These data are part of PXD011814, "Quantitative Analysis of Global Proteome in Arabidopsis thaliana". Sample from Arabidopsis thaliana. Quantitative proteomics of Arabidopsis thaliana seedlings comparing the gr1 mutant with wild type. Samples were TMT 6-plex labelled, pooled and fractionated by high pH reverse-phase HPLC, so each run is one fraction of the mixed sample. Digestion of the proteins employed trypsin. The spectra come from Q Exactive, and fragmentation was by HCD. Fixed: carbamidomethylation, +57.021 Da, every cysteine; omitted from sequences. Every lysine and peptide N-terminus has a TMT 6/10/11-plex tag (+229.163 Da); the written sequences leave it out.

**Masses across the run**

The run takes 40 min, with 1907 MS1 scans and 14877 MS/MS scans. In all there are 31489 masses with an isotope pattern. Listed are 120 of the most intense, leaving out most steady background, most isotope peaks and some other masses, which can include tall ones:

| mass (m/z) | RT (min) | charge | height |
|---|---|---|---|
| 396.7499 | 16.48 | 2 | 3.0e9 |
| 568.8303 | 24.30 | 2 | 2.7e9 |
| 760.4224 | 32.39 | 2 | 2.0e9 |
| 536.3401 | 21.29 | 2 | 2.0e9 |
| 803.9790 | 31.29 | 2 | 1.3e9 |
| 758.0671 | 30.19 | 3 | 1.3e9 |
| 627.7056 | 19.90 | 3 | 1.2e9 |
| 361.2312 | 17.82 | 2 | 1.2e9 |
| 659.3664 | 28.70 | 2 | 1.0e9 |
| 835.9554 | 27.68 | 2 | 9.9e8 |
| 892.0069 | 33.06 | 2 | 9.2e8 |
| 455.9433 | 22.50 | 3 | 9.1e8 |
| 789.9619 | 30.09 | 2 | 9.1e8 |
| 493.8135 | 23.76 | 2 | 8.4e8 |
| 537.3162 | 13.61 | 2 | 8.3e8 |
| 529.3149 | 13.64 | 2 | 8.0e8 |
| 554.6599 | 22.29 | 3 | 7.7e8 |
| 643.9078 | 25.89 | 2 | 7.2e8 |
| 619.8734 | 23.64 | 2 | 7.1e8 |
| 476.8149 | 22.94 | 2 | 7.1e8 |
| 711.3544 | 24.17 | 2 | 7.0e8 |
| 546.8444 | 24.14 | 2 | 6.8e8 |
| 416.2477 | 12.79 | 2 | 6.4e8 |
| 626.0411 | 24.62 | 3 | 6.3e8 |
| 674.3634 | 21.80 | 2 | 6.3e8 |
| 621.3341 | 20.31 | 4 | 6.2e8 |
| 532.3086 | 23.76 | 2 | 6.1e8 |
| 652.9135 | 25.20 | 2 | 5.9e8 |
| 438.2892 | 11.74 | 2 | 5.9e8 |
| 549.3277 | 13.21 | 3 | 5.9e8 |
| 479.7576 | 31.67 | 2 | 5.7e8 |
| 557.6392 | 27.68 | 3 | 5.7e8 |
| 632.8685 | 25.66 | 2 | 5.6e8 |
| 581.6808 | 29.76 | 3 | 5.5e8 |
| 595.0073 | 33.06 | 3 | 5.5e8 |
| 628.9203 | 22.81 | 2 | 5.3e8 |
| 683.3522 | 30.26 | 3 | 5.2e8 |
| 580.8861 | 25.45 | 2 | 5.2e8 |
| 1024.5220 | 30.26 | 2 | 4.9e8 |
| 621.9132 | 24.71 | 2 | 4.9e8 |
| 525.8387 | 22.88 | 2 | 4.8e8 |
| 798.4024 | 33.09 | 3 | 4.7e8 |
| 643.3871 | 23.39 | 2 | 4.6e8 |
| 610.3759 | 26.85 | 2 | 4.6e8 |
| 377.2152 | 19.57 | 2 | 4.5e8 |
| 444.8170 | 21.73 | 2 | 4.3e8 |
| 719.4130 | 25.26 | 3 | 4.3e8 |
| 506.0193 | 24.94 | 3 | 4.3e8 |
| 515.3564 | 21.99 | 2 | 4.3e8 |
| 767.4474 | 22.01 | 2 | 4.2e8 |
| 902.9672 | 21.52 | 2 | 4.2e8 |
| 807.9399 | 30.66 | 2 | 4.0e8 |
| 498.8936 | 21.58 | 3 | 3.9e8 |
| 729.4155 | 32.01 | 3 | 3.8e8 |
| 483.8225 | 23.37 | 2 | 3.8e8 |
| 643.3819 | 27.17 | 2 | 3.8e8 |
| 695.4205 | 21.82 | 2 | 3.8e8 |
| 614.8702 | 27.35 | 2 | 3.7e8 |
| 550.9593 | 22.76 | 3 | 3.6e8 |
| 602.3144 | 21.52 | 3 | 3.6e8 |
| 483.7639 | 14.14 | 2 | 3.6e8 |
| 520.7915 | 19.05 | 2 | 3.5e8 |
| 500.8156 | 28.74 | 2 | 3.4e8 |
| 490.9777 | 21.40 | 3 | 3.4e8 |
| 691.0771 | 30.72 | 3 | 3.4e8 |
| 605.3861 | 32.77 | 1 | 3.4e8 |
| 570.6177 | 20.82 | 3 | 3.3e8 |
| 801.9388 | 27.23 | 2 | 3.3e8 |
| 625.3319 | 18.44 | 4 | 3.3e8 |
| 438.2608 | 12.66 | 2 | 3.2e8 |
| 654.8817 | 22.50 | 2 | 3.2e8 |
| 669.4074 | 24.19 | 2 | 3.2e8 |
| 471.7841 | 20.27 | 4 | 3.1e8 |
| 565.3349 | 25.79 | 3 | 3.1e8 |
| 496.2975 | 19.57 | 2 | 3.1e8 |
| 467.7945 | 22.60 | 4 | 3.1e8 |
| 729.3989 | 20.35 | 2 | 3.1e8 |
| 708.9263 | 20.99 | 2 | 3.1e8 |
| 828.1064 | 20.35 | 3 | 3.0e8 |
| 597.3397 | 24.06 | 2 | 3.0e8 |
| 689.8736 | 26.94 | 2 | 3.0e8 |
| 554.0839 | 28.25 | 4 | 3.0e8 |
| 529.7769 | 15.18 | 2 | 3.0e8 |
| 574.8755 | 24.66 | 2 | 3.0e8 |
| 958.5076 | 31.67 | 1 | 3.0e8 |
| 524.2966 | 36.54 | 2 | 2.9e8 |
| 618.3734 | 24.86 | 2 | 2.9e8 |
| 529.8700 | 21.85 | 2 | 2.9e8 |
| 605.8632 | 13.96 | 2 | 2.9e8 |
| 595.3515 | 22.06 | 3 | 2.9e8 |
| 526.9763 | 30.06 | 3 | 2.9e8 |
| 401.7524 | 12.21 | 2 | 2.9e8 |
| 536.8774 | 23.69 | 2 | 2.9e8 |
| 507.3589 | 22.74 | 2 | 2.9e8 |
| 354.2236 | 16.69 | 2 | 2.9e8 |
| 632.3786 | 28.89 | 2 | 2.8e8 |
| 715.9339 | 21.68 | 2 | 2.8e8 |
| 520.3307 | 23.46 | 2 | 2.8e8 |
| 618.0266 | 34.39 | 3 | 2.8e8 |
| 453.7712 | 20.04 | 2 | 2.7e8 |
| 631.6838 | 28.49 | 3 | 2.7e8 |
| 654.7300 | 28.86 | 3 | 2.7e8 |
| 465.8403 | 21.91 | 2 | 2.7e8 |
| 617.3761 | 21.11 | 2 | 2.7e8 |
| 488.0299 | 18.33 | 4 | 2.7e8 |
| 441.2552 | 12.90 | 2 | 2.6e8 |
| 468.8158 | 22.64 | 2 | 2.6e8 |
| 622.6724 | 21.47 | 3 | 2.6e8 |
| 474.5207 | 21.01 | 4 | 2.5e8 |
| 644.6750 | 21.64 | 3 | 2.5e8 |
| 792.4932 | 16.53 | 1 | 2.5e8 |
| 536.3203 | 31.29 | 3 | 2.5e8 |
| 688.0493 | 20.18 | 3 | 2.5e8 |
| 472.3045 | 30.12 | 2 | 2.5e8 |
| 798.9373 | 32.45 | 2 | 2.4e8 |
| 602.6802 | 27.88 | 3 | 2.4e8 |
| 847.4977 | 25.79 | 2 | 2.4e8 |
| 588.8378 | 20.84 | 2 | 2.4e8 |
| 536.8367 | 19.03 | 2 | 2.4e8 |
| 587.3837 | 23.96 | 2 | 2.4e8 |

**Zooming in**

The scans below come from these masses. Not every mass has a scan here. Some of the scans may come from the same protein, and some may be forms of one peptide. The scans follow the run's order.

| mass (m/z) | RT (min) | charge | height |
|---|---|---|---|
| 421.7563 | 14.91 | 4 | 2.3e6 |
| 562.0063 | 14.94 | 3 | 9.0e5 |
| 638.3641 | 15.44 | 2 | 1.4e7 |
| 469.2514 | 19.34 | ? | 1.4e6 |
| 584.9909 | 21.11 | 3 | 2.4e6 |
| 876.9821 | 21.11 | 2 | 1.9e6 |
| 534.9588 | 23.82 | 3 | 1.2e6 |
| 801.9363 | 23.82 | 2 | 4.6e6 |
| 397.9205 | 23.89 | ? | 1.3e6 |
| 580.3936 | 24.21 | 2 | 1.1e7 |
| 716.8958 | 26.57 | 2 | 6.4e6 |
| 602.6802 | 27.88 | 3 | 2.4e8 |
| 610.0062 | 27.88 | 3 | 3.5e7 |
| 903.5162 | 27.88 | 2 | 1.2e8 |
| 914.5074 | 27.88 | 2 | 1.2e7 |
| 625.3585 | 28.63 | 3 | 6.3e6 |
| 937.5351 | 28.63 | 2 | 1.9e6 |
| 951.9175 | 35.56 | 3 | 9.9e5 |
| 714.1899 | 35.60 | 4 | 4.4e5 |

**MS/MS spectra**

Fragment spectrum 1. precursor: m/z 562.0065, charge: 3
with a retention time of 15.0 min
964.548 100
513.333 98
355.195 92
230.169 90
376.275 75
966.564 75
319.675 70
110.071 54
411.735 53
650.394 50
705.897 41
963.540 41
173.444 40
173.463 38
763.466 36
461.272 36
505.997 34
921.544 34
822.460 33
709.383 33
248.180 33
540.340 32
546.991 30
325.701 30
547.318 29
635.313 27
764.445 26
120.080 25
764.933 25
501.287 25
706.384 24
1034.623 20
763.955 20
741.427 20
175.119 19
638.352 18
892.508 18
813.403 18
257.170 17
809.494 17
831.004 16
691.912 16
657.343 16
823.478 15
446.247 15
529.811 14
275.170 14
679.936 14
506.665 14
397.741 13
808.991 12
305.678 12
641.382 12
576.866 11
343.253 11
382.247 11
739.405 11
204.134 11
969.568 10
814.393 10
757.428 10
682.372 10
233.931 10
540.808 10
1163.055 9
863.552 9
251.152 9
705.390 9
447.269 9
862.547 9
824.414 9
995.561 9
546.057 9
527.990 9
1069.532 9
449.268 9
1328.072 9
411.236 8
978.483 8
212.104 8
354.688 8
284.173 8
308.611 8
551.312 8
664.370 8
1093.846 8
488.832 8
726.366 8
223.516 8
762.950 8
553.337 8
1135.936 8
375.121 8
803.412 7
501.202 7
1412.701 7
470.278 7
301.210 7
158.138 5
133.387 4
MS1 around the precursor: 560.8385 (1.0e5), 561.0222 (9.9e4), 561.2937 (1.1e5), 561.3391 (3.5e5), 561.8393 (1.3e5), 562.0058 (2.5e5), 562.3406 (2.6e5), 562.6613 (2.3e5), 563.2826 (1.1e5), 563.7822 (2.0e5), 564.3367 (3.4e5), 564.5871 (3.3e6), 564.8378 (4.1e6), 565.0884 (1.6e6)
Ions assigned: 376.275 = y1; 513.333 = y2; 257.170 = y2++; 650.394 = y3; 325.701 = y3++; 763.466 = y4; 382.247 = y4++; 862.547 = y5; 501.287 = b3; 638.352 = b4; 319.675 = b4++; 709.383 = b5; 355.195 = b5++; 822.460 = b6; 411.735 = b6++; 921.544 = b7; 461.272 = b7++; 1034.623 = b8; 110.071 = imm(H); 230.169 = cleaved tag; 863.552 = y5 M+1
Best hit: DGVHAIVLHHK - confident

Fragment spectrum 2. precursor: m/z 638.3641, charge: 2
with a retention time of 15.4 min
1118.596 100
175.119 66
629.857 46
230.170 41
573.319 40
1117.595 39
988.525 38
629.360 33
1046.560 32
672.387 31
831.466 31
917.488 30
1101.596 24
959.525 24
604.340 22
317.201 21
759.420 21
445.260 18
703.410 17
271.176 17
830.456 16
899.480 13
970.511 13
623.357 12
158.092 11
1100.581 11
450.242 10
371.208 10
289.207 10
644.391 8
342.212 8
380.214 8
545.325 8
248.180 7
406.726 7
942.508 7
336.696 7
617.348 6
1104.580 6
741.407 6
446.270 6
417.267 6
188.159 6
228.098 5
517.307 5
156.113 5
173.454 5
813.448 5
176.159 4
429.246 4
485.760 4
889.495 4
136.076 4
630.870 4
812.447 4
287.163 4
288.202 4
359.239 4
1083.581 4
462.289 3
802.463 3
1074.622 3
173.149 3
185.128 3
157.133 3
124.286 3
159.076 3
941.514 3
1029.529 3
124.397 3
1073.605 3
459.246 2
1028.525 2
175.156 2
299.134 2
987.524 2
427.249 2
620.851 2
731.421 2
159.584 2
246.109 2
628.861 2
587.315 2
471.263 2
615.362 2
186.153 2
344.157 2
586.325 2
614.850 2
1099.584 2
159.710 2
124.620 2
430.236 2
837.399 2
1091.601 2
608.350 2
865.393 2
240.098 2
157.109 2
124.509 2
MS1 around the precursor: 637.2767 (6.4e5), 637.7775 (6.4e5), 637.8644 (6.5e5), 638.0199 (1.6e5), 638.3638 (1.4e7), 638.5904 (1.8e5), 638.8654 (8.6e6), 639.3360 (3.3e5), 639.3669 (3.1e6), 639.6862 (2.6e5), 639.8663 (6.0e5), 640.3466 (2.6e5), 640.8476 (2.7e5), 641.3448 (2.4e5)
Ions assigned: 175.119 = y1; 288.202 = y2; 359.239 = y3; 446.270 = y4; 517.307 = y5; 604.340 = y6; 703.410 = y7; 831.466 = y8; 959.525 = y9; 317.201 = b1; 445.260 = b2; 573.319 = b3; 672.387 = b4; 759.420 = b5; 830.456 = b6; 917.488 = b7; 988.525 = b8; 157.109 = y1-H2O; 158.092 = y1-NH3; 271.176 = y2-NH3; 342.212 = y3-NH3; 429.246 = y4-NH3; 586.325 = y6-H2O; 587.315 = y6-NH3; 813.448 = y8-H2O; 941.514 = y9-H2O; 471.263 = y9-H2O++; 427.249 = b2-H2O; 741.407 = b5-H2O; 812.447 = b6-H2O; 899.480 = b7-H2O; 970.511 = b8-H2O; 289.207 = a1; 417.267 = a2; 545.325 = a3; 644.391 = a4; 731.421 = a5; 802.463 = a6; 889.495 = a7; 629.360 = prec-H2O++; 157.133 = int. AL-CO; 159.076 = int. SA; 185.128 = int. AL; 228.098 = int. SAS-H2O; 246.109 = int. SAS; 230.170 = cleaved tag; 629.857 = prec-H2O++ M+1
Best hit: SQQVSASALR - confident

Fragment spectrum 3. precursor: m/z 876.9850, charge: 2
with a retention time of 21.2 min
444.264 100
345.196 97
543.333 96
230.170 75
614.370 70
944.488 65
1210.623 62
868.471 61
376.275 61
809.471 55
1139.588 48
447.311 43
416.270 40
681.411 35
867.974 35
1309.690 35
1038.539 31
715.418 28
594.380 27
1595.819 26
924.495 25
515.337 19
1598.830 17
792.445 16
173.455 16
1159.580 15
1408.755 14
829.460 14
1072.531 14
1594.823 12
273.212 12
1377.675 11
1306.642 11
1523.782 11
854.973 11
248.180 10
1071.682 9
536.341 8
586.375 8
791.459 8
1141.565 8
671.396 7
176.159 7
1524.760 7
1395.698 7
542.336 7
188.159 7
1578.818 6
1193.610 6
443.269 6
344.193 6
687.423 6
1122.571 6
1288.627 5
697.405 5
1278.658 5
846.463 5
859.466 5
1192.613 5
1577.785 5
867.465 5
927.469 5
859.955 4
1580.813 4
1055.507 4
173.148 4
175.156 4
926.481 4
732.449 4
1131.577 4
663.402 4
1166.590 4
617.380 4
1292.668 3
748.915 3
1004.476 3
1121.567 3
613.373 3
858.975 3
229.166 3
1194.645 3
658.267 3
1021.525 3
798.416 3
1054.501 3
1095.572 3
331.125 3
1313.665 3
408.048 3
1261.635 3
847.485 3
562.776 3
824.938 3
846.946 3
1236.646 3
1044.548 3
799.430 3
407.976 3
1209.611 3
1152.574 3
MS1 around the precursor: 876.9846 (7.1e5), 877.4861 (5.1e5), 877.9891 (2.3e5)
Ions assigned: 376.275 = y1; 447.311 = y2; 594.380 = y3; 681.411 = y4; 809.471 = y5; 924.495 = y6; 1038.539 = y7; 1139.588 = y8; 1210.623 = y9; 1309.690 = y10; 1408.755 = y11; 345.196 = b1; 444.264 = b2; 543.333 = b3; 614.370 = b4; 715.418 = b5; 829.460 = b6; 944.488 = b7; 1159.580 = b9; 1306.642 = b10; 1377.675 = b11; 663.402 = y4-H2O; 791.459 = y5-H2O; 792.445 = y5-NH3; 1121.567 = y8-H2O; 1192.613 = y9-H2O; 1292.668 = y10-NH3; 697.405 = b5-H2O; 926.481 = b7-H2O; 1141.565 = b9-H2O; 1288.627 = b10-H2O; 416.270 = a2; 515.337 = a3; 586.375 = a4; 687.423 = a5; 1131.577 = a9; 1278.658 = a10; 867.974 = prec-H2O++; 868.471 = prec-NH3++; 331.125 = int. TND; 230.170 = cleaved tag; 1193.610 = y9-H2O M+1
Best hit: DVVATNDQSFAK - probable

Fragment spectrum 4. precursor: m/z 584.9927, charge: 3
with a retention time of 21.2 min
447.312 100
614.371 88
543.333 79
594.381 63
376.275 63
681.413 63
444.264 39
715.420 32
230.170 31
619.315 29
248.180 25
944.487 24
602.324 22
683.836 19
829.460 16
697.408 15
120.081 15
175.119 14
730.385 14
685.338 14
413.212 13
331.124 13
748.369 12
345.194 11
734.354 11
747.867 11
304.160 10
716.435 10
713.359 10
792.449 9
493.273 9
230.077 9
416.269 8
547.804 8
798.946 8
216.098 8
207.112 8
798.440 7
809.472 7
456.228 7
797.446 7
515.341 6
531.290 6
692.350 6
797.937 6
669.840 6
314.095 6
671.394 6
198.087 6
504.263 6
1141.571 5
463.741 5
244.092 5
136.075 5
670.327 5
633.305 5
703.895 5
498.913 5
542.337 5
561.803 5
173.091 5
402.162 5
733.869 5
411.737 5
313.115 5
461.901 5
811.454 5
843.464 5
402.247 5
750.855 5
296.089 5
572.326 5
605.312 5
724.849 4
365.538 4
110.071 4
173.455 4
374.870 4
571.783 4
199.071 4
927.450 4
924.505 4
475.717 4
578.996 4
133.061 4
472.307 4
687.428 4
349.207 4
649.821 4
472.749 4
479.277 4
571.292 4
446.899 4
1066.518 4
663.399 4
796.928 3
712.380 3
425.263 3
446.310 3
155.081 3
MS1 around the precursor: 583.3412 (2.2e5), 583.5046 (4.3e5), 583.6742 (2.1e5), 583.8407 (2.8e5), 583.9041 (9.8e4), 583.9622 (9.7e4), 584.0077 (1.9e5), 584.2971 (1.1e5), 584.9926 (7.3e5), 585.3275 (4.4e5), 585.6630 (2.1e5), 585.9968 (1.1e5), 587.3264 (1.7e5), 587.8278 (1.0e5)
Same neutral mass as scan 3, at another charge and at about the same time. The peaks in common include scan 3's b6, b7, y1, y2, y3, y4, y5 and y6.
Ions assigned: 376.275 = y1; 447.312 = y2; 594.381 = y3; 681.413 = y4; 809.472 = y5; 924.505 = y6; 345.194 = b1; 444.264 = b2; 543.333 = b3; 614.371 = b4; 715.420 = b5; 829.460 = b6; 944.487 = b7; 663.399 = y4-H2O; 792.449 = y5-NH3; 697.408 = b5-H2O; 811.454 = b6-H2O; 1141.571 = b9-H2O; 416.269 = a2; 515.341 = a3; 155.081 = int. AT-H2O; 173.091 = int. AT; 198.087 = int. TN-H2O; 216.098 = int. TN; 230.077 = int. ND; 244.092 = int. DQ; 313.115 = int. TND-H2O; 331.124 = int. TND; 402.162 = int. ATND; 120.081 = imm(F); 230.170 = cleaved tag
Best hit: DVVATNDQSFAK - probable

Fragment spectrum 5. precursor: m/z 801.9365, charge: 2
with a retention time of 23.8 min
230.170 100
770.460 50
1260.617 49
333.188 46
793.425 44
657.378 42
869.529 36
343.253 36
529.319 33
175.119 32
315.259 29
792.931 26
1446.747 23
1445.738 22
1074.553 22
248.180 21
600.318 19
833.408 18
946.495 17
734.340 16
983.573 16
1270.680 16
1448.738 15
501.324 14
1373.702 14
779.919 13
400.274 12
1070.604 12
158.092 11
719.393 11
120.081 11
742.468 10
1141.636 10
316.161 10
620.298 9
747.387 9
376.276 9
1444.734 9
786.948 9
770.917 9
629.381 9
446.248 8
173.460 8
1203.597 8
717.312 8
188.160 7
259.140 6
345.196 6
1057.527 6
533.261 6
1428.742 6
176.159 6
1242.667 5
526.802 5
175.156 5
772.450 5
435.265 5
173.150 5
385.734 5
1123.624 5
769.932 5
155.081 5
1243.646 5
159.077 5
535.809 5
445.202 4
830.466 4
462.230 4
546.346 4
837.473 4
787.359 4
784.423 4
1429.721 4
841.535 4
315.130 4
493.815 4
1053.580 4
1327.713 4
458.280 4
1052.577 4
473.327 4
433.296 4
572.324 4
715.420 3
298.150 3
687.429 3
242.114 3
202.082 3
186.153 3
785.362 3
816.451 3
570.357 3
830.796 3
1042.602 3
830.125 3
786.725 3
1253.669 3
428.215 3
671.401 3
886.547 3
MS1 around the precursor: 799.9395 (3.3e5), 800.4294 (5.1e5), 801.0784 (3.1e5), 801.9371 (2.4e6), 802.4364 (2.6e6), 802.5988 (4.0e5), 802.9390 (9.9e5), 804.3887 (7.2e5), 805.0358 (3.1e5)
Ions assigned: 175.119 = y1; 333.188 = y3; 462.230 = y4; 533.261 = y5; 620.298 = y6; 734.340 = y7; 833.408 = y8; 946.495 = y9; 1074.553 = y10; 1203.597 = y11; 1260.617 = y12; 343.253 = b1; 400.274 = b2; 529.319 = b3; 657.378 = b4; 770.460 = b5; 869.529 = b6; 983.573 = b7; 1070.604 = b8; 1141.636 = b9; 1270.680 = b10; 1327.713 = b11; 1428.742 = b12; 158.092 = y1-NH3; 259.140 = y2-NH3; 316.161 = y3-NH3; 445.202 = y4-NH3; 717.312 = y7-NH3; 1057.527 = y10-NH3; 1053.580 = b8-NH3; 1123.624 = b9-H2O; 1253.669 = b10-NH3; 315.259 = a1; 501.324 = a3; 629.381 = a4; 742.468 = a5; 841.535 = a6; 1042.602 = a8; 792.931 = prec-H2O++; 793.425 = prec-NH3++; 159.077 = int. SA; 202.082 = int. NS; 315.130 = int. GEQ; 428.215 = int. GEQL; 230.170 = cleaved tag
Best hit: LGEQLVNSAEGTR - confident

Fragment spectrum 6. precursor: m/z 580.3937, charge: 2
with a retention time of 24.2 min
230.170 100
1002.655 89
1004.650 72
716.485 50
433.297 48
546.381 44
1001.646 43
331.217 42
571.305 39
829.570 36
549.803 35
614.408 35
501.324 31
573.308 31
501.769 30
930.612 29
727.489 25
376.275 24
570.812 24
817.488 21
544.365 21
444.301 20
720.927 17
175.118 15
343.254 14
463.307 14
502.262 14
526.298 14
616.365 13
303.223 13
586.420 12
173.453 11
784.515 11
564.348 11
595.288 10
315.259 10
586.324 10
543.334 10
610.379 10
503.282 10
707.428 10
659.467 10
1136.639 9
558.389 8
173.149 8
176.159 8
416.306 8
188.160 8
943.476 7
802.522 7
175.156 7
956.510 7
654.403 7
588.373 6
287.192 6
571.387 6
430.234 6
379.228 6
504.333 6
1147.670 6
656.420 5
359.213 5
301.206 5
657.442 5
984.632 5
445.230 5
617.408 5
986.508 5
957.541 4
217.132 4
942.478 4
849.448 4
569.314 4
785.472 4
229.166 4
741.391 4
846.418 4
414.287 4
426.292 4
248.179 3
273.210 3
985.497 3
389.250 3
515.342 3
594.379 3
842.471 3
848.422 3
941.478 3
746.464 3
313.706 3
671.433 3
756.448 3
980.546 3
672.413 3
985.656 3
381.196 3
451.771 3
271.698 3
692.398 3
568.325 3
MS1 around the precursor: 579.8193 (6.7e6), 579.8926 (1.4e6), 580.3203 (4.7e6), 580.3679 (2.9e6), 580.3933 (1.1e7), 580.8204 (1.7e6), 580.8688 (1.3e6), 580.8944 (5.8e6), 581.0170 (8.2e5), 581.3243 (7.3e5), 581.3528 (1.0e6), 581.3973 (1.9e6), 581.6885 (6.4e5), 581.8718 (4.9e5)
Ions assigned: 376.275 = y1; 433.297 = y2; 546.381 = y3; 659.467 = y4; 716.485 = y5; 829.570 = y6; 331.217 = b1; 444.301 = b2; 501.324 = b3; 614.408 = b4; 727.489 = b5; 784.515 = b6; 426.292 = b2-H2O; 303.223 = a1; 416.306 = a2; 571.387 = prec-H2O++; 230.170 = cleaved tag
Best hit: TIGIIGK - probable

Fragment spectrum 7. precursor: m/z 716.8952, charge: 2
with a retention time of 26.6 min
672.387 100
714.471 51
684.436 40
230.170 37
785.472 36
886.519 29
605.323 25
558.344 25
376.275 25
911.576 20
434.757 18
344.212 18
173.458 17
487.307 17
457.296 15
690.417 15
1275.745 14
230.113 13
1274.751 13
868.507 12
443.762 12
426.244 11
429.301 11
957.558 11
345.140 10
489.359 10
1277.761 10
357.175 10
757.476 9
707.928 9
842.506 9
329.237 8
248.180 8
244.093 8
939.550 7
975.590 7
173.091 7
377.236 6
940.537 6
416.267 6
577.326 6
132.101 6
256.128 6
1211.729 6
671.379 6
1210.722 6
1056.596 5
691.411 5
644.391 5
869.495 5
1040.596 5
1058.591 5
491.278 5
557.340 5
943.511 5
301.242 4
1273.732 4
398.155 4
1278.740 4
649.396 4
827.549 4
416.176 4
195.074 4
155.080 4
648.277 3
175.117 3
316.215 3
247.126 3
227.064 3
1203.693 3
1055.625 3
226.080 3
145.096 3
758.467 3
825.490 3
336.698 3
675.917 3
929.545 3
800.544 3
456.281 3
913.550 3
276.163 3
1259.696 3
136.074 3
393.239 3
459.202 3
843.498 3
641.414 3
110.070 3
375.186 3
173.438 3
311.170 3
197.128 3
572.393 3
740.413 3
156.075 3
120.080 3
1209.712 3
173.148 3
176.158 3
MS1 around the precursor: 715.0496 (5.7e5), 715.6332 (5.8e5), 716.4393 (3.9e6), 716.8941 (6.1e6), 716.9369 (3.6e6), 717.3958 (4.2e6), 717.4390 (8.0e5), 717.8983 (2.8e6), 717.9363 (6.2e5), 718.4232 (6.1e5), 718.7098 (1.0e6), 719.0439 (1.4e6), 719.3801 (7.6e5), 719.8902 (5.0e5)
Ions assigned: 132.101 = y1; 247.126 = y2; 375.186 = y3; 329.237 = b1; 416.267 = b2; 487.307 = b3; 558.344 = b4; 672.387 = b5; 785.472 = b6; 886.519 = b7; 957.558 = b8; 1058.591 = b9; 357.175 = y3-H2O; 459.202 = y4-NH3; 868.507 = b7-H2O; 869.495 = b7-NH3; 939.550 = b8-H2O; 940.537 = b8-NH3; 1040.596 = b9-H2O; 301.242 = a1; 644.391 = a5; 757.476 = a6; 230.113 = int. SAA; 345.140 = int. TQD; 416.176 = int. ATQD; 230.170 = cleaved tag
Best hit: VSAANITATQDI - confident
Probable co-eluting peptide: FNNIPQIK/2 at m/z 716.44, with 376.275 = y1; 489.359 = y2; 491.278 = b2; 605.323 = b3; 714.471 = y4; 827.549 = y5; 943.511 = b6; 1056.596 = b7

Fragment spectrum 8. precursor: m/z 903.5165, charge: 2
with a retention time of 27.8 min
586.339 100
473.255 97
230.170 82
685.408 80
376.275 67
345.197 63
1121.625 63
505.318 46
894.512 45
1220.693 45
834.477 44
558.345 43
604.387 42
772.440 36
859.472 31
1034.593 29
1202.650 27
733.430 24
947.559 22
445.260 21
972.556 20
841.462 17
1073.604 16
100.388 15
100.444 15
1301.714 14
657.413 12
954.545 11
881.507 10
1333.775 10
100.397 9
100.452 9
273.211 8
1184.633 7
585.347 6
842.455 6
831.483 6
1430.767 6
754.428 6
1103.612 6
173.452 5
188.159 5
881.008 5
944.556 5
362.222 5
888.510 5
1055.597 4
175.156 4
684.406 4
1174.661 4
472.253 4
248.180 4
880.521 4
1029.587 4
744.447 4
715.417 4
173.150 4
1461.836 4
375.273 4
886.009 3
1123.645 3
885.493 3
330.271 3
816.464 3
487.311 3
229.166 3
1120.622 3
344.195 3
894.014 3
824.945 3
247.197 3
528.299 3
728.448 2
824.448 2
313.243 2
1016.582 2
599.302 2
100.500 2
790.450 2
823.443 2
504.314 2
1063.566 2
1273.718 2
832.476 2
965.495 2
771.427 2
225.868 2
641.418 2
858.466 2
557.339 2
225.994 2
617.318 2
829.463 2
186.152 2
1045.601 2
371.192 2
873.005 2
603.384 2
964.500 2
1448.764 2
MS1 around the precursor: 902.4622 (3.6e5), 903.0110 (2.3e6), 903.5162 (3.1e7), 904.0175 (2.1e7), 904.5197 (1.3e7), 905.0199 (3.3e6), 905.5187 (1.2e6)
Ions assigned: 376.275 = y1; 505.318 = y2; 604.387 = y3; 733.430 = y4; 834.477 = y5; 947.559 = y6; 1034.593 = y7; 1121.625 = y8; 1220.693 = y9; 1333.775 = y10; 1461.836 = y11; 345.197 = b1; 473.255 = b2; 586.339 = b3; 685.408 = b4; 772.440 = b5; 859.472 = b6; 972.556 = b7; 1073.604 = b8; 1202.650 = b9; 1301.714 = b10; 1430.767 = b11; 487.311 = y2-H2O; 715.417 = y4-H2O; 816.464 = y5-H2O; 1016.582 = y7-H2O; 1103.612 = y8-H2O; 754.428 = b5-H2O; 841.462 = b6-H2O; 954.545 = b7-H2O; 1055.597 = b8-H2O; 1184.633 = b9-H2O; 445.260 = a2; 558.345 = a3; 657.413 = a4; 744.447 = a5; 831.483 = a6; 944.556 = a7; 1273.718 = a10; 894.512 = prec-H2O++; 230.170 = cleaved tag
Best hit: DQIVSSLTEVEK - confident

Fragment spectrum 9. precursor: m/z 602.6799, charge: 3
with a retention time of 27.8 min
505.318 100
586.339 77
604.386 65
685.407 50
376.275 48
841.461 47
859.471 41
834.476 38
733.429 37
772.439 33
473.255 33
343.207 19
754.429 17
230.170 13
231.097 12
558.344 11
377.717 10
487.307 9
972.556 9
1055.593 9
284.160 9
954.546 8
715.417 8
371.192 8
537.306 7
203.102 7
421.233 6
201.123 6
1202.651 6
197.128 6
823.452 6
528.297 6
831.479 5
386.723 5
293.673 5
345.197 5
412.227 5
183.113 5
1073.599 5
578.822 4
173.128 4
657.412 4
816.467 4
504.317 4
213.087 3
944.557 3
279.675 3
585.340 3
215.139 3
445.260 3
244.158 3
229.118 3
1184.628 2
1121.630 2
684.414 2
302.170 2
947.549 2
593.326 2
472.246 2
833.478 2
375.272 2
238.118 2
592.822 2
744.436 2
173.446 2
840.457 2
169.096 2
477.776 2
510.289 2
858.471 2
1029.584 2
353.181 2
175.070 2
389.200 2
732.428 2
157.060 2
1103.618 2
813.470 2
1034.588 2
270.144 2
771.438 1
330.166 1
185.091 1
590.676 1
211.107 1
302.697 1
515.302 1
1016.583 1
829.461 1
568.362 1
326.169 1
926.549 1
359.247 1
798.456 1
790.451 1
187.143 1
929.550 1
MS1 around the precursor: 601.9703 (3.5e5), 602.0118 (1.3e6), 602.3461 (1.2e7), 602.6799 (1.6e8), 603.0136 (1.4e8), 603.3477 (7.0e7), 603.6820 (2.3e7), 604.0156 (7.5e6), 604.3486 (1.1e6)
Same neutral mass as scan 8, at another charge and at about the same time. Recurring here: that scan's b9, y1, y2, y3, y4, y5, y7 and y8.
Ions assigned: 376.275 = y1; 505.318 = y2; 604.386 = y3; 302.697 = y3++; 733.429 = y4; 834.476 = y5; 1034.588 = y7; 1121.630 = y8; 345.197 = b1; 473.255 = b2; 586.339 = b3; 685.407 = b4; 772.439 = b5; 859.471 = b6; 972.556 = b7; 1073.599 = b8; 1202.651 = b9; 359.247 = y1-NH3; 487.307 = y2-H2O; 244.158 = y2-H2O++; 715.417 = y4-H2O; 816.467 = y5-H2O; 929.550 = y6-H2O; 1016.583 = y7-H2O; 1103.618 = y8-H2O; 754.429 = b5-H2O; 841.461 = b6-H2O; 954.546 = b7-H2O; 1055.593 = b8-H2O; 1184.628 = b9-H2O; 445.260 = a2; 558.344 = a3; 657.412 = a4; 831.479 = a6; 944.557 = a7; 157.060 = int. SS-H2O; 173.128 = int. SL-CO; 175.070 = int. SS; 183.113 = int. SL-H2O; 187.143 = int. LT-CO; 197.128 = int. LT-H2O; 201.123 = int. SL; 203.102 = int. TE-CO; 211.107 = int. EV-H2O; 213.087 = int. TE-H2O; 215.139 = int. LT; 229.118 = int. EV; 231.097 = int. TE; 284.160 = int. SLT-H2O; 302.170 = int. SLT; 330.166 = int. TEV; 389.200 = int. SSLT; 230.170 = cleaved tag
Best hit: DQIVSSLTEVEK - confident

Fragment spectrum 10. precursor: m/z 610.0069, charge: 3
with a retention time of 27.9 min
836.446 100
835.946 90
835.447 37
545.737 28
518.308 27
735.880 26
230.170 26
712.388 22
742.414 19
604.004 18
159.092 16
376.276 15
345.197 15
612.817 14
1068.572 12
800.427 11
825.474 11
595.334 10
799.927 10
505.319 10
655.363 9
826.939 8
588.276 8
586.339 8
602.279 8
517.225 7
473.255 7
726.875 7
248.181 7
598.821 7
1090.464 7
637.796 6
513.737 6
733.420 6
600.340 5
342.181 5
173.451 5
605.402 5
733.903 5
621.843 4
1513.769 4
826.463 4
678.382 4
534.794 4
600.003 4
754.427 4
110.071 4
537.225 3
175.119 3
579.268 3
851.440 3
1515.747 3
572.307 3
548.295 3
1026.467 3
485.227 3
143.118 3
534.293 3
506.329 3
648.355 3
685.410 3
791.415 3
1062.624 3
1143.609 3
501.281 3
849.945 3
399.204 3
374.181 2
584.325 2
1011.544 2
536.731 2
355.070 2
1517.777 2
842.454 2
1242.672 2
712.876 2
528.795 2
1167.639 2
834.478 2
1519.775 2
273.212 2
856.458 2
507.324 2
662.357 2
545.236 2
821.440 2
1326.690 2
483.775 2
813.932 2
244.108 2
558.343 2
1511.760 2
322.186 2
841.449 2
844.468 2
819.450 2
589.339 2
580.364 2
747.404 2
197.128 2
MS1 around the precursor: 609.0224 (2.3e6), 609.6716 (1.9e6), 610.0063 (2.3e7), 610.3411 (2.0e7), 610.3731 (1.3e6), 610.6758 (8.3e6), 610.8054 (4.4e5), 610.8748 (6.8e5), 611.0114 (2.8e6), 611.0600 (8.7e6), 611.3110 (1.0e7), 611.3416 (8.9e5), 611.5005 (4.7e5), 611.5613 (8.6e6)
Compared with scan 8, the neutral mass is about 21.98 Da heavier. The peaks in common include scan 8's b1, b2, b3, b4, y1 and y2. Moved by the same mass: scan 8's y5 to 856.458, y8 to 1143.609, y9 to 1242.672.
Ions assigned: 376.276 = y1; 505.319 = y2; 856.458 = y5; 528.795 = y7++; 1143.609 = y8; 572.307 = y8++; 1242.672 = y9; 621.843 = y9++; 678.382 = y10++; 742.414 = y11++; 345.197 = b1; 473.255 = b2; 586.339 = b3; 685.410 = b4; 733.903 = y11-NH3++; 754.427 = b5-H2O; 558.343 = a3; 604.004 = prec-H2O+++; 230.170 = cleaved tag
Best hit: DQIVSSLTEVEK + a sodium ion in place of a proton (+21.982 Da) (site open) - probable

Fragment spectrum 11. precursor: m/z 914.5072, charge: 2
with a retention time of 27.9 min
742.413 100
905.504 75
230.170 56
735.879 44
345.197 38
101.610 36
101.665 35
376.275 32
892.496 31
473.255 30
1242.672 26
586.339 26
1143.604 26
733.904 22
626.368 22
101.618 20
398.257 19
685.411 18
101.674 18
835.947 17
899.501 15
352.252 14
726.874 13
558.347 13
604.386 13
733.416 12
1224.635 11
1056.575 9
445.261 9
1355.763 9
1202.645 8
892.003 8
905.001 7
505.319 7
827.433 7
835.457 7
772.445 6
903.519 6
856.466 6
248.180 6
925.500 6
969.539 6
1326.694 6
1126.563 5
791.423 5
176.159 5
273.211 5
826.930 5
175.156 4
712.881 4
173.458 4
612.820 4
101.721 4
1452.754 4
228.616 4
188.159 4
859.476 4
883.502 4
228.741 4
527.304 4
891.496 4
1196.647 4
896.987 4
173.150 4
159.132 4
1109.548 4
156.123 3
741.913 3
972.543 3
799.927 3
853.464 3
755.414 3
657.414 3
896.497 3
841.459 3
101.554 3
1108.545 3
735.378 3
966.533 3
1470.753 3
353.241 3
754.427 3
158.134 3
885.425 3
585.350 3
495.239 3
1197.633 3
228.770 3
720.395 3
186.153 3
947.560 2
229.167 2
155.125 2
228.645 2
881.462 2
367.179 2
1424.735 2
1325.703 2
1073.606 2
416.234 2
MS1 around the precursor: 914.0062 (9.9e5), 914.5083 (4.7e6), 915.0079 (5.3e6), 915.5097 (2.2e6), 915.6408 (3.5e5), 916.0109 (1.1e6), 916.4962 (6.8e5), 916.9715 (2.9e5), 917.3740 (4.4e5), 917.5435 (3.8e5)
The same neutral mass as scan 10, at another charge and at about the same time. A modification may sit on another residue here, which would move the fragments between the two sites. The peaks in common include that scan's b2, b3, b4, y1, y5, y8, y9 and y11++.
Ions assigned: 376.275 = y1; 527.304 = y2; 626.368 = y3; 755.414 = y4; 856.466 = y5; 969.539 = y6; 1056.575 = y7; 1143.604 = y8; 1242.672 = y9; 1355.763 = y10; 742.413 = y11++; 345.197 = b1; 473.255 = b2; 586.339 = b3; 685.411 = b4; 772.445 = b5; 859.476 = b6; 972.543 = b7; 1073.606 = b8; 1202.645 = b9; 1452.754 = b11; 1126.563 = y8-NH3; 733.416 = y11-H2O++; 733.904 = y11-NH3++; 754.427 = b5-H2O; 841.459 = b6-H2O; 445.261 = a2; 558.347 = a3; 657.414 = a4; 1424.735 = a11; 905.504 = prec-H2O++; 230.170 = cleaved tag
Best hit: DQIVSSLTEVEK + a sodium ion in place of a proton (+21.982 Da) (site open) - probable

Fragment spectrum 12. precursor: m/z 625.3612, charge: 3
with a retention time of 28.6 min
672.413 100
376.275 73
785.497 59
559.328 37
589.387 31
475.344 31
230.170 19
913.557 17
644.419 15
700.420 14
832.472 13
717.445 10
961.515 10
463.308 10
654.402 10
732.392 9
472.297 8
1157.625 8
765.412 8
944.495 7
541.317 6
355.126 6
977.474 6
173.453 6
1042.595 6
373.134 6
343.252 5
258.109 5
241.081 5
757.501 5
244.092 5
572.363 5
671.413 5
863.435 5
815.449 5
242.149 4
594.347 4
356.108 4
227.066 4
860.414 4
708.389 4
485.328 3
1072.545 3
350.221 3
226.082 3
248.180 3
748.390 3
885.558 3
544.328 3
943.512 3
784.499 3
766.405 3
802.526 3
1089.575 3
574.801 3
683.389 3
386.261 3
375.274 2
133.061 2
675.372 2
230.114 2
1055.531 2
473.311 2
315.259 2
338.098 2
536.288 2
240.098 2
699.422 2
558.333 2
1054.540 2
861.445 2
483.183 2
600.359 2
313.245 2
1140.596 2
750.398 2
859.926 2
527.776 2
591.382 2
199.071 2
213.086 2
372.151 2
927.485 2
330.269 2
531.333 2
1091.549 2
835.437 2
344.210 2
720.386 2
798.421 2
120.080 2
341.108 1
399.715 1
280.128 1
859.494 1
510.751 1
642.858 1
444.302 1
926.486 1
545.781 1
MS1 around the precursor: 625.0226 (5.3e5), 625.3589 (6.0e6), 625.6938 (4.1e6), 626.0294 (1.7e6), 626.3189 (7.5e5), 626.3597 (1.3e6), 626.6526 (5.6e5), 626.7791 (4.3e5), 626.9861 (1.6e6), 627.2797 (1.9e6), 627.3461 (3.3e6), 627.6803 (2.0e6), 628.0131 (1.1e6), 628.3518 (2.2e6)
Ions assigned: 376.275 = y1; 475.344 = y2; 589.387 = y3; 717.445 = y4; 832.472 = y5; 961.515 = y6; 1089.575 = y7; 766.405 = y11++; 343.252 = b1; 472.297 = b2; 559.328 = b3; 672.413 = b4; 785.497 = b5; 913.557 = b6; 1042.595 = b7; 1157.625 = b8; 572.363 = y3-NH3; 700.420 = y4-NH3; 815.449 = y5-NH3; 943.512 = y6-H2O; 944.495 = y6-NH3; 1072.545 = y7-NH3; 536.288 = y7-H2O++; 541.317 = b3-H2O; 654.402 = b4-H2O; 1140.596 = b8-NH3; 315.259 = a1; 444.302 = a2; 531.333 = a3; 644.419 = a4; 757.501 = a5; 885.558 = a6; 230.114 = int. QE-CO; 240.098 = int. QE-H2O; 242.149 = int. IQ; 244.092 = int. DQ; 258.109 = int. QE; 355.126 = int. QED-H2O; 373.134 = int. QED; 230.170 = cleaved tag
Best hit: IESLIQEDQNVK - confident

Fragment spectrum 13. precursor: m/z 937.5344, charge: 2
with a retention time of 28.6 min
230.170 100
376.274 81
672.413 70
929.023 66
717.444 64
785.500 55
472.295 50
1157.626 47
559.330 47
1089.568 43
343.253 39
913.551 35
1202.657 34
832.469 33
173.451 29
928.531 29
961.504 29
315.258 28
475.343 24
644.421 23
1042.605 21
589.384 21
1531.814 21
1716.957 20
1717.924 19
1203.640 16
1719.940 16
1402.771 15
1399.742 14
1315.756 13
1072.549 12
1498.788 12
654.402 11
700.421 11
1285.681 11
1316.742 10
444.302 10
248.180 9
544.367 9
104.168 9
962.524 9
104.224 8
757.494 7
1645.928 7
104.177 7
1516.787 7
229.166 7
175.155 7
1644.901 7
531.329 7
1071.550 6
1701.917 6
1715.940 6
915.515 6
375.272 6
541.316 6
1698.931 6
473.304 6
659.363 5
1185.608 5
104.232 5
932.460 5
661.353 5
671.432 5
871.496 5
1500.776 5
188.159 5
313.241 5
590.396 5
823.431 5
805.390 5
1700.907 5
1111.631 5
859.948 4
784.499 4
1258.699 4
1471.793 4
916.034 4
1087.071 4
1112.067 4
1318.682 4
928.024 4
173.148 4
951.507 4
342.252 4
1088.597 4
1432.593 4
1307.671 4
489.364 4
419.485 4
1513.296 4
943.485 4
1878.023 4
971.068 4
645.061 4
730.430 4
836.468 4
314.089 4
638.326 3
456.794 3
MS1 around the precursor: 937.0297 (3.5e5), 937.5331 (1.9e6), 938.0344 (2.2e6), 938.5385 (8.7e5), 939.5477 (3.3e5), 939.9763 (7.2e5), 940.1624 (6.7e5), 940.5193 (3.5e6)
The same neutral mass as scan 12, in a different charge state and at about the same time. Recurring here: that scan's b8, y1, y2, y3, y4, y5, y6 and y7.
Ions assigned: 376.274 = y1; 475.343 = y2; 589.384 = y3; 717.444 = y4; 832.469 = y5; 961.504 = y6; 1089.568 = y7; 1202.657 = y8; 1315.756 = y9; 1402.771 = y10; 1531.814 = y11; 343.253 = b1; 472.295 = b2; 559.330 = b3; 672.413 = b4; 785.500 = b5; 913.551 = b6; 1042.605 = b7; 1157.626 = b8; 1285.681 = b9; 1399.742 = b10; 1498.788 = b11; 700.421 = y4-NH3; 1071.550 = y7-H2O; 1072.549 = y7-NH3; 541.316 = b3-H2O; 654.402 = b4-H2O; 315.258 = a1; 444.302 = a2; 531.329 = a3; 644.421 = a4; 928.531 = prec-H2O++; 929.023 = prec-NH3++; 230.170 = cleaved tag
Best hit: IESLIQEDQNVK - confident

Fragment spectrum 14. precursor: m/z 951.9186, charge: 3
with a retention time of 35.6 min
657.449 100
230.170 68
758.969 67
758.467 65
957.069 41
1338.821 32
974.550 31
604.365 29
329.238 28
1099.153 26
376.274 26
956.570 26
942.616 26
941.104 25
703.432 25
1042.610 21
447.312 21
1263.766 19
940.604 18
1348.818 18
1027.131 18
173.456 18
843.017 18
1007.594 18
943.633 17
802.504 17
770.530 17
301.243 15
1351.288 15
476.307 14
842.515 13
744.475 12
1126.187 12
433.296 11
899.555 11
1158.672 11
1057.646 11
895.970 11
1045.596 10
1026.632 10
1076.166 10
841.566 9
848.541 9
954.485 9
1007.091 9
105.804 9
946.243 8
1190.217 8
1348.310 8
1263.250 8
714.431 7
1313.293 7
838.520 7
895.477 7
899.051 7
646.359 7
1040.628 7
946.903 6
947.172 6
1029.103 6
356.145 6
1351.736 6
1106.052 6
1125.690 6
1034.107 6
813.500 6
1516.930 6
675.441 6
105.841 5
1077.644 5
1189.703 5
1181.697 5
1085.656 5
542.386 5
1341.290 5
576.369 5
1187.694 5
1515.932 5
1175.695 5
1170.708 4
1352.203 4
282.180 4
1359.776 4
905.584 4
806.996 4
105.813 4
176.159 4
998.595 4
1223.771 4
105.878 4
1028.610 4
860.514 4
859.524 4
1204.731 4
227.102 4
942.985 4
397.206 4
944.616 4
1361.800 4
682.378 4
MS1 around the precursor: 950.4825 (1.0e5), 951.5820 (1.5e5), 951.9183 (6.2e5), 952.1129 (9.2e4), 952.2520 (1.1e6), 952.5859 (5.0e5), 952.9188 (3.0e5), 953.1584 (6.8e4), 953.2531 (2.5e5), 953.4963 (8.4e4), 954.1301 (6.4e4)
Ions assigned: 376.274 = y1; 447.312 = y2; 657.449 = y4; 770.530 = y5; 841.566 = y6; 942.616 = y7; 1057.646 = y8; 1338.821 = y11; 848.541 = y12++; 940.604 = y14++; 1026.632 = y16++; 1076.166 = y17++; 1125.690 = y18++; 1263.250 = y20++; 329.238 = b1; 476.307 = b2; 604.365 = b3; 703.432 = b4; 802.504 = b5; 859.524 = b6; 974.550 = b7; 1045.596 = b8; 1158.672 = b9; 1515.932 = b10; 758.467 = b10++; 806.996 = b11++; 842.515 = b12++; 899.051 = b13++; 956.570 = b14++; 1007.091 = b15++; 1042.610 = b16++; 1099.153 = b17++; 542.386 = y3-H2O; 1040.628 = y8-NH3; 1034.107 = b16-NH3++; 301.243 = a1; 576.369 = a3; 675.441 = a4; 946.243 = prec-NH3+++; 282.180 = int. PAL; 397.206 = int. PALD; 230.170 = cleaved tag; 758.969 = b10++ M+1; 843.017 = b12++ M+1; 899.555 = b13++ M+1; 941.104 = y14++ M+1; 957.069 = b14++ M+1; 1007.594 = b15++ M+1; 1027.131 = y16++ M+1; 1126.187 = y18++ M+1; 1516.930 = b10 M+1
Best hit: VFQVVGDALKPALDTALPIAK - confident

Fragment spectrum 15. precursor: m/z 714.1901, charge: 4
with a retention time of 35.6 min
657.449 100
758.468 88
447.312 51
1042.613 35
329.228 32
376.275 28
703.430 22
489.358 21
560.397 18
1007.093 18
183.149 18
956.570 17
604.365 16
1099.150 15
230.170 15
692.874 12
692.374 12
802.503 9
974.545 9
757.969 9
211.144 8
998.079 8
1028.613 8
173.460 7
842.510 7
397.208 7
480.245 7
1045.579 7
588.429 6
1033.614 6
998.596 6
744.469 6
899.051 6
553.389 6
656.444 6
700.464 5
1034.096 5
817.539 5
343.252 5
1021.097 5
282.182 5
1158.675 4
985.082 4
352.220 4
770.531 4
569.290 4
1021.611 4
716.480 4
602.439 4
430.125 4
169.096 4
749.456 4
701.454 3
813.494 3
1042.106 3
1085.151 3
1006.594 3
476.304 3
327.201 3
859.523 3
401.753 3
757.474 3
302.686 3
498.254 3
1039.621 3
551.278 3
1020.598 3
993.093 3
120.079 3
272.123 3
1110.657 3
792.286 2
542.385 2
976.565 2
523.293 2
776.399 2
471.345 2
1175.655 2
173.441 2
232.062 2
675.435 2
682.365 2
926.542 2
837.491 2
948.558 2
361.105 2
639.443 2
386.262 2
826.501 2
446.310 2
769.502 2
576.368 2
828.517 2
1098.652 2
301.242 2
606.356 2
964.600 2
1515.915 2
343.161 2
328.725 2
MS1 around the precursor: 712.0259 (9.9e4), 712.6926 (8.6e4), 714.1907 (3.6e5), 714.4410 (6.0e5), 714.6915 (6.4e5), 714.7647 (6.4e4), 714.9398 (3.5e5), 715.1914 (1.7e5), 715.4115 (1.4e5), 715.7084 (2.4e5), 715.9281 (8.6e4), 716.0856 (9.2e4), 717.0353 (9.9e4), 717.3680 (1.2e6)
Same neutral mass as scan 14, at another charge and at about the same time. Shared peaks include that scan's b14++, b15++, b16++, b17++, y1, y2, y4 and y5.
Ions assigned: 376.275 = y1; 447.312 = y2; 560.397 = y3; 657.449 = y4; 329.228 = y4++; 770.531 = y5; 476.304 = b2; 604.365 = b3; 703.430 = b4; 802.503 = b5; 859.523 = b6; 974.545 = b7; 1045.579 = b8; 1158.675 = b9; 1515.915 = b10; 758.468 = b10++; 842.510 = b12++; 899.051 = b13++; 956.570 = b14++; 1007.093 = b15++; 1042.613 = b16++; 1099.150 = b17++; 542.385 = y3-H2O; 639.443 = y4-H2O; 1039.621 = y8-H2O; 749.456 = b10-H2O++; 998.079 = b15-H2O++; 1033.614 = b16-H2O++; 1034.096 = b16-NH3++; 301.242 = a1; 576.368 = a3; 675.435 = a4; 169.096 = int. PA; 183.149 = int. LP-CO; 211.144 = int. LP; 272.123 = int. VGD; 282.182 = int. PAL; 327.201 = int. QVV; 343.161 = int. VGDA; 397.208 = int. PALD; 471.345 = int. LK; 498.254 = int. PALDT; 569.290 = int. PALDTA; 120.079 = imm(F); 230.170 = cleaved tag
Best hit: VFQVVGDALKPALDTALPIAK - confident

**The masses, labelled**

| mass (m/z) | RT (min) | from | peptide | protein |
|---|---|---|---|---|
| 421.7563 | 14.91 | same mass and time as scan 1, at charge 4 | DGVHAIVLHHK | Non-lysosomal glucosylceramidase (A0A5S9XRL0) |
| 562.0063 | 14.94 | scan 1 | DGVHAIVLHHK | Non-lysosomal glucosylceramidase (A0A5S9XRL0) |
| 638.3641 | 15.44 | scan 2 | SQQVSASALR | DRP2A |
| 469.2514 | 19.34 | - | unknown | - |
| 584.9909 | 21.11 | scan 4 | DVVATNDQSFAK | Non-lysosomal glucosylceramidase (A0A5S9XRL0) |
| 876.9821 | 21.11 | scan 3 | DVVATNDQSFAK | Non-lysosomal glucosylceramidase (A0A5S9XRL0) |
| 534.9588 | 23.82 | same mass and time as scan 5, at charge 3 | LGEQLVNSAEGTR | DRP2A |
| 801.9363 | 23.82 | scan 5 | LGEQLVNSAEGTR | DRP2A |
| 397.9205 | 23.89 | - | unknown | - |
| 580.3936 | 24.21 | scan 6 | TIGIIGK | DRP2A |
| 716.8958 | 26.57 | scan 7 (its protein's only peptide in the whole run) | VSAANITATQDI | IF3-4 (rests on one peptide) |
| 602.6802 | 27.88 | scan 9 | DQIVSSLTEVEK | CAS |
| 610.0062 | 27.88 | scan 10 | DQIVSSLTEVEK with a sodium ion in place of a proton (+21.982 Da) (unlocalised) | CAS |
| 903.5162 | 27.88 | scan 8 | DQIVSSLTEVEK | CAS |
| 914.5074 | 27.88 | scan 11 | DQIVSSLTEVEK with a sodium ion in place of a proton (+21.982 Da); the site is not settled | CAS |
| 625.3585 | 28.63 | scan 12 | IESLIQEDQNVK | DRP2A (or a close relative) |
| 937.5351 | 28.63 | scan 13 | IESLIQEDQNVK | DRP2A (or a close relative) |
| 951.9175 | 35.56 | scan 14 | VFQVVGDALKPALDTALPIAK | CAS |
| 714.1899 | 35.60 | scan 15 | VFQVVGDALKPALDTALPIAK | CAS |

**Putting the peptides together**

- Scans 1, 3 and 4: 2 peptides of Non-lysosomal glucosylceramidase (C24_LOCUS17486, A0A5S9XRL0). These scans cover residues 258-268 and 601-612 of its 922 residues.
- Scans 2, 5, 6, 12 and 13: 4 peptides of Dynamin-2A (DRP2A, Q9SE83). These scans cover residues 99-108, 199-205, 323-335 and 784-795 of its 914 residues. 1 of the peptides could also come from a close relative.
- Scans 8, 9, 10, 11, 14 and 15: 2 peptides of Calcium sensing receptor, chloroplastic (CAS, Q9FN48). These scans cover residues 64-75 and 94-114 of its 387 residues.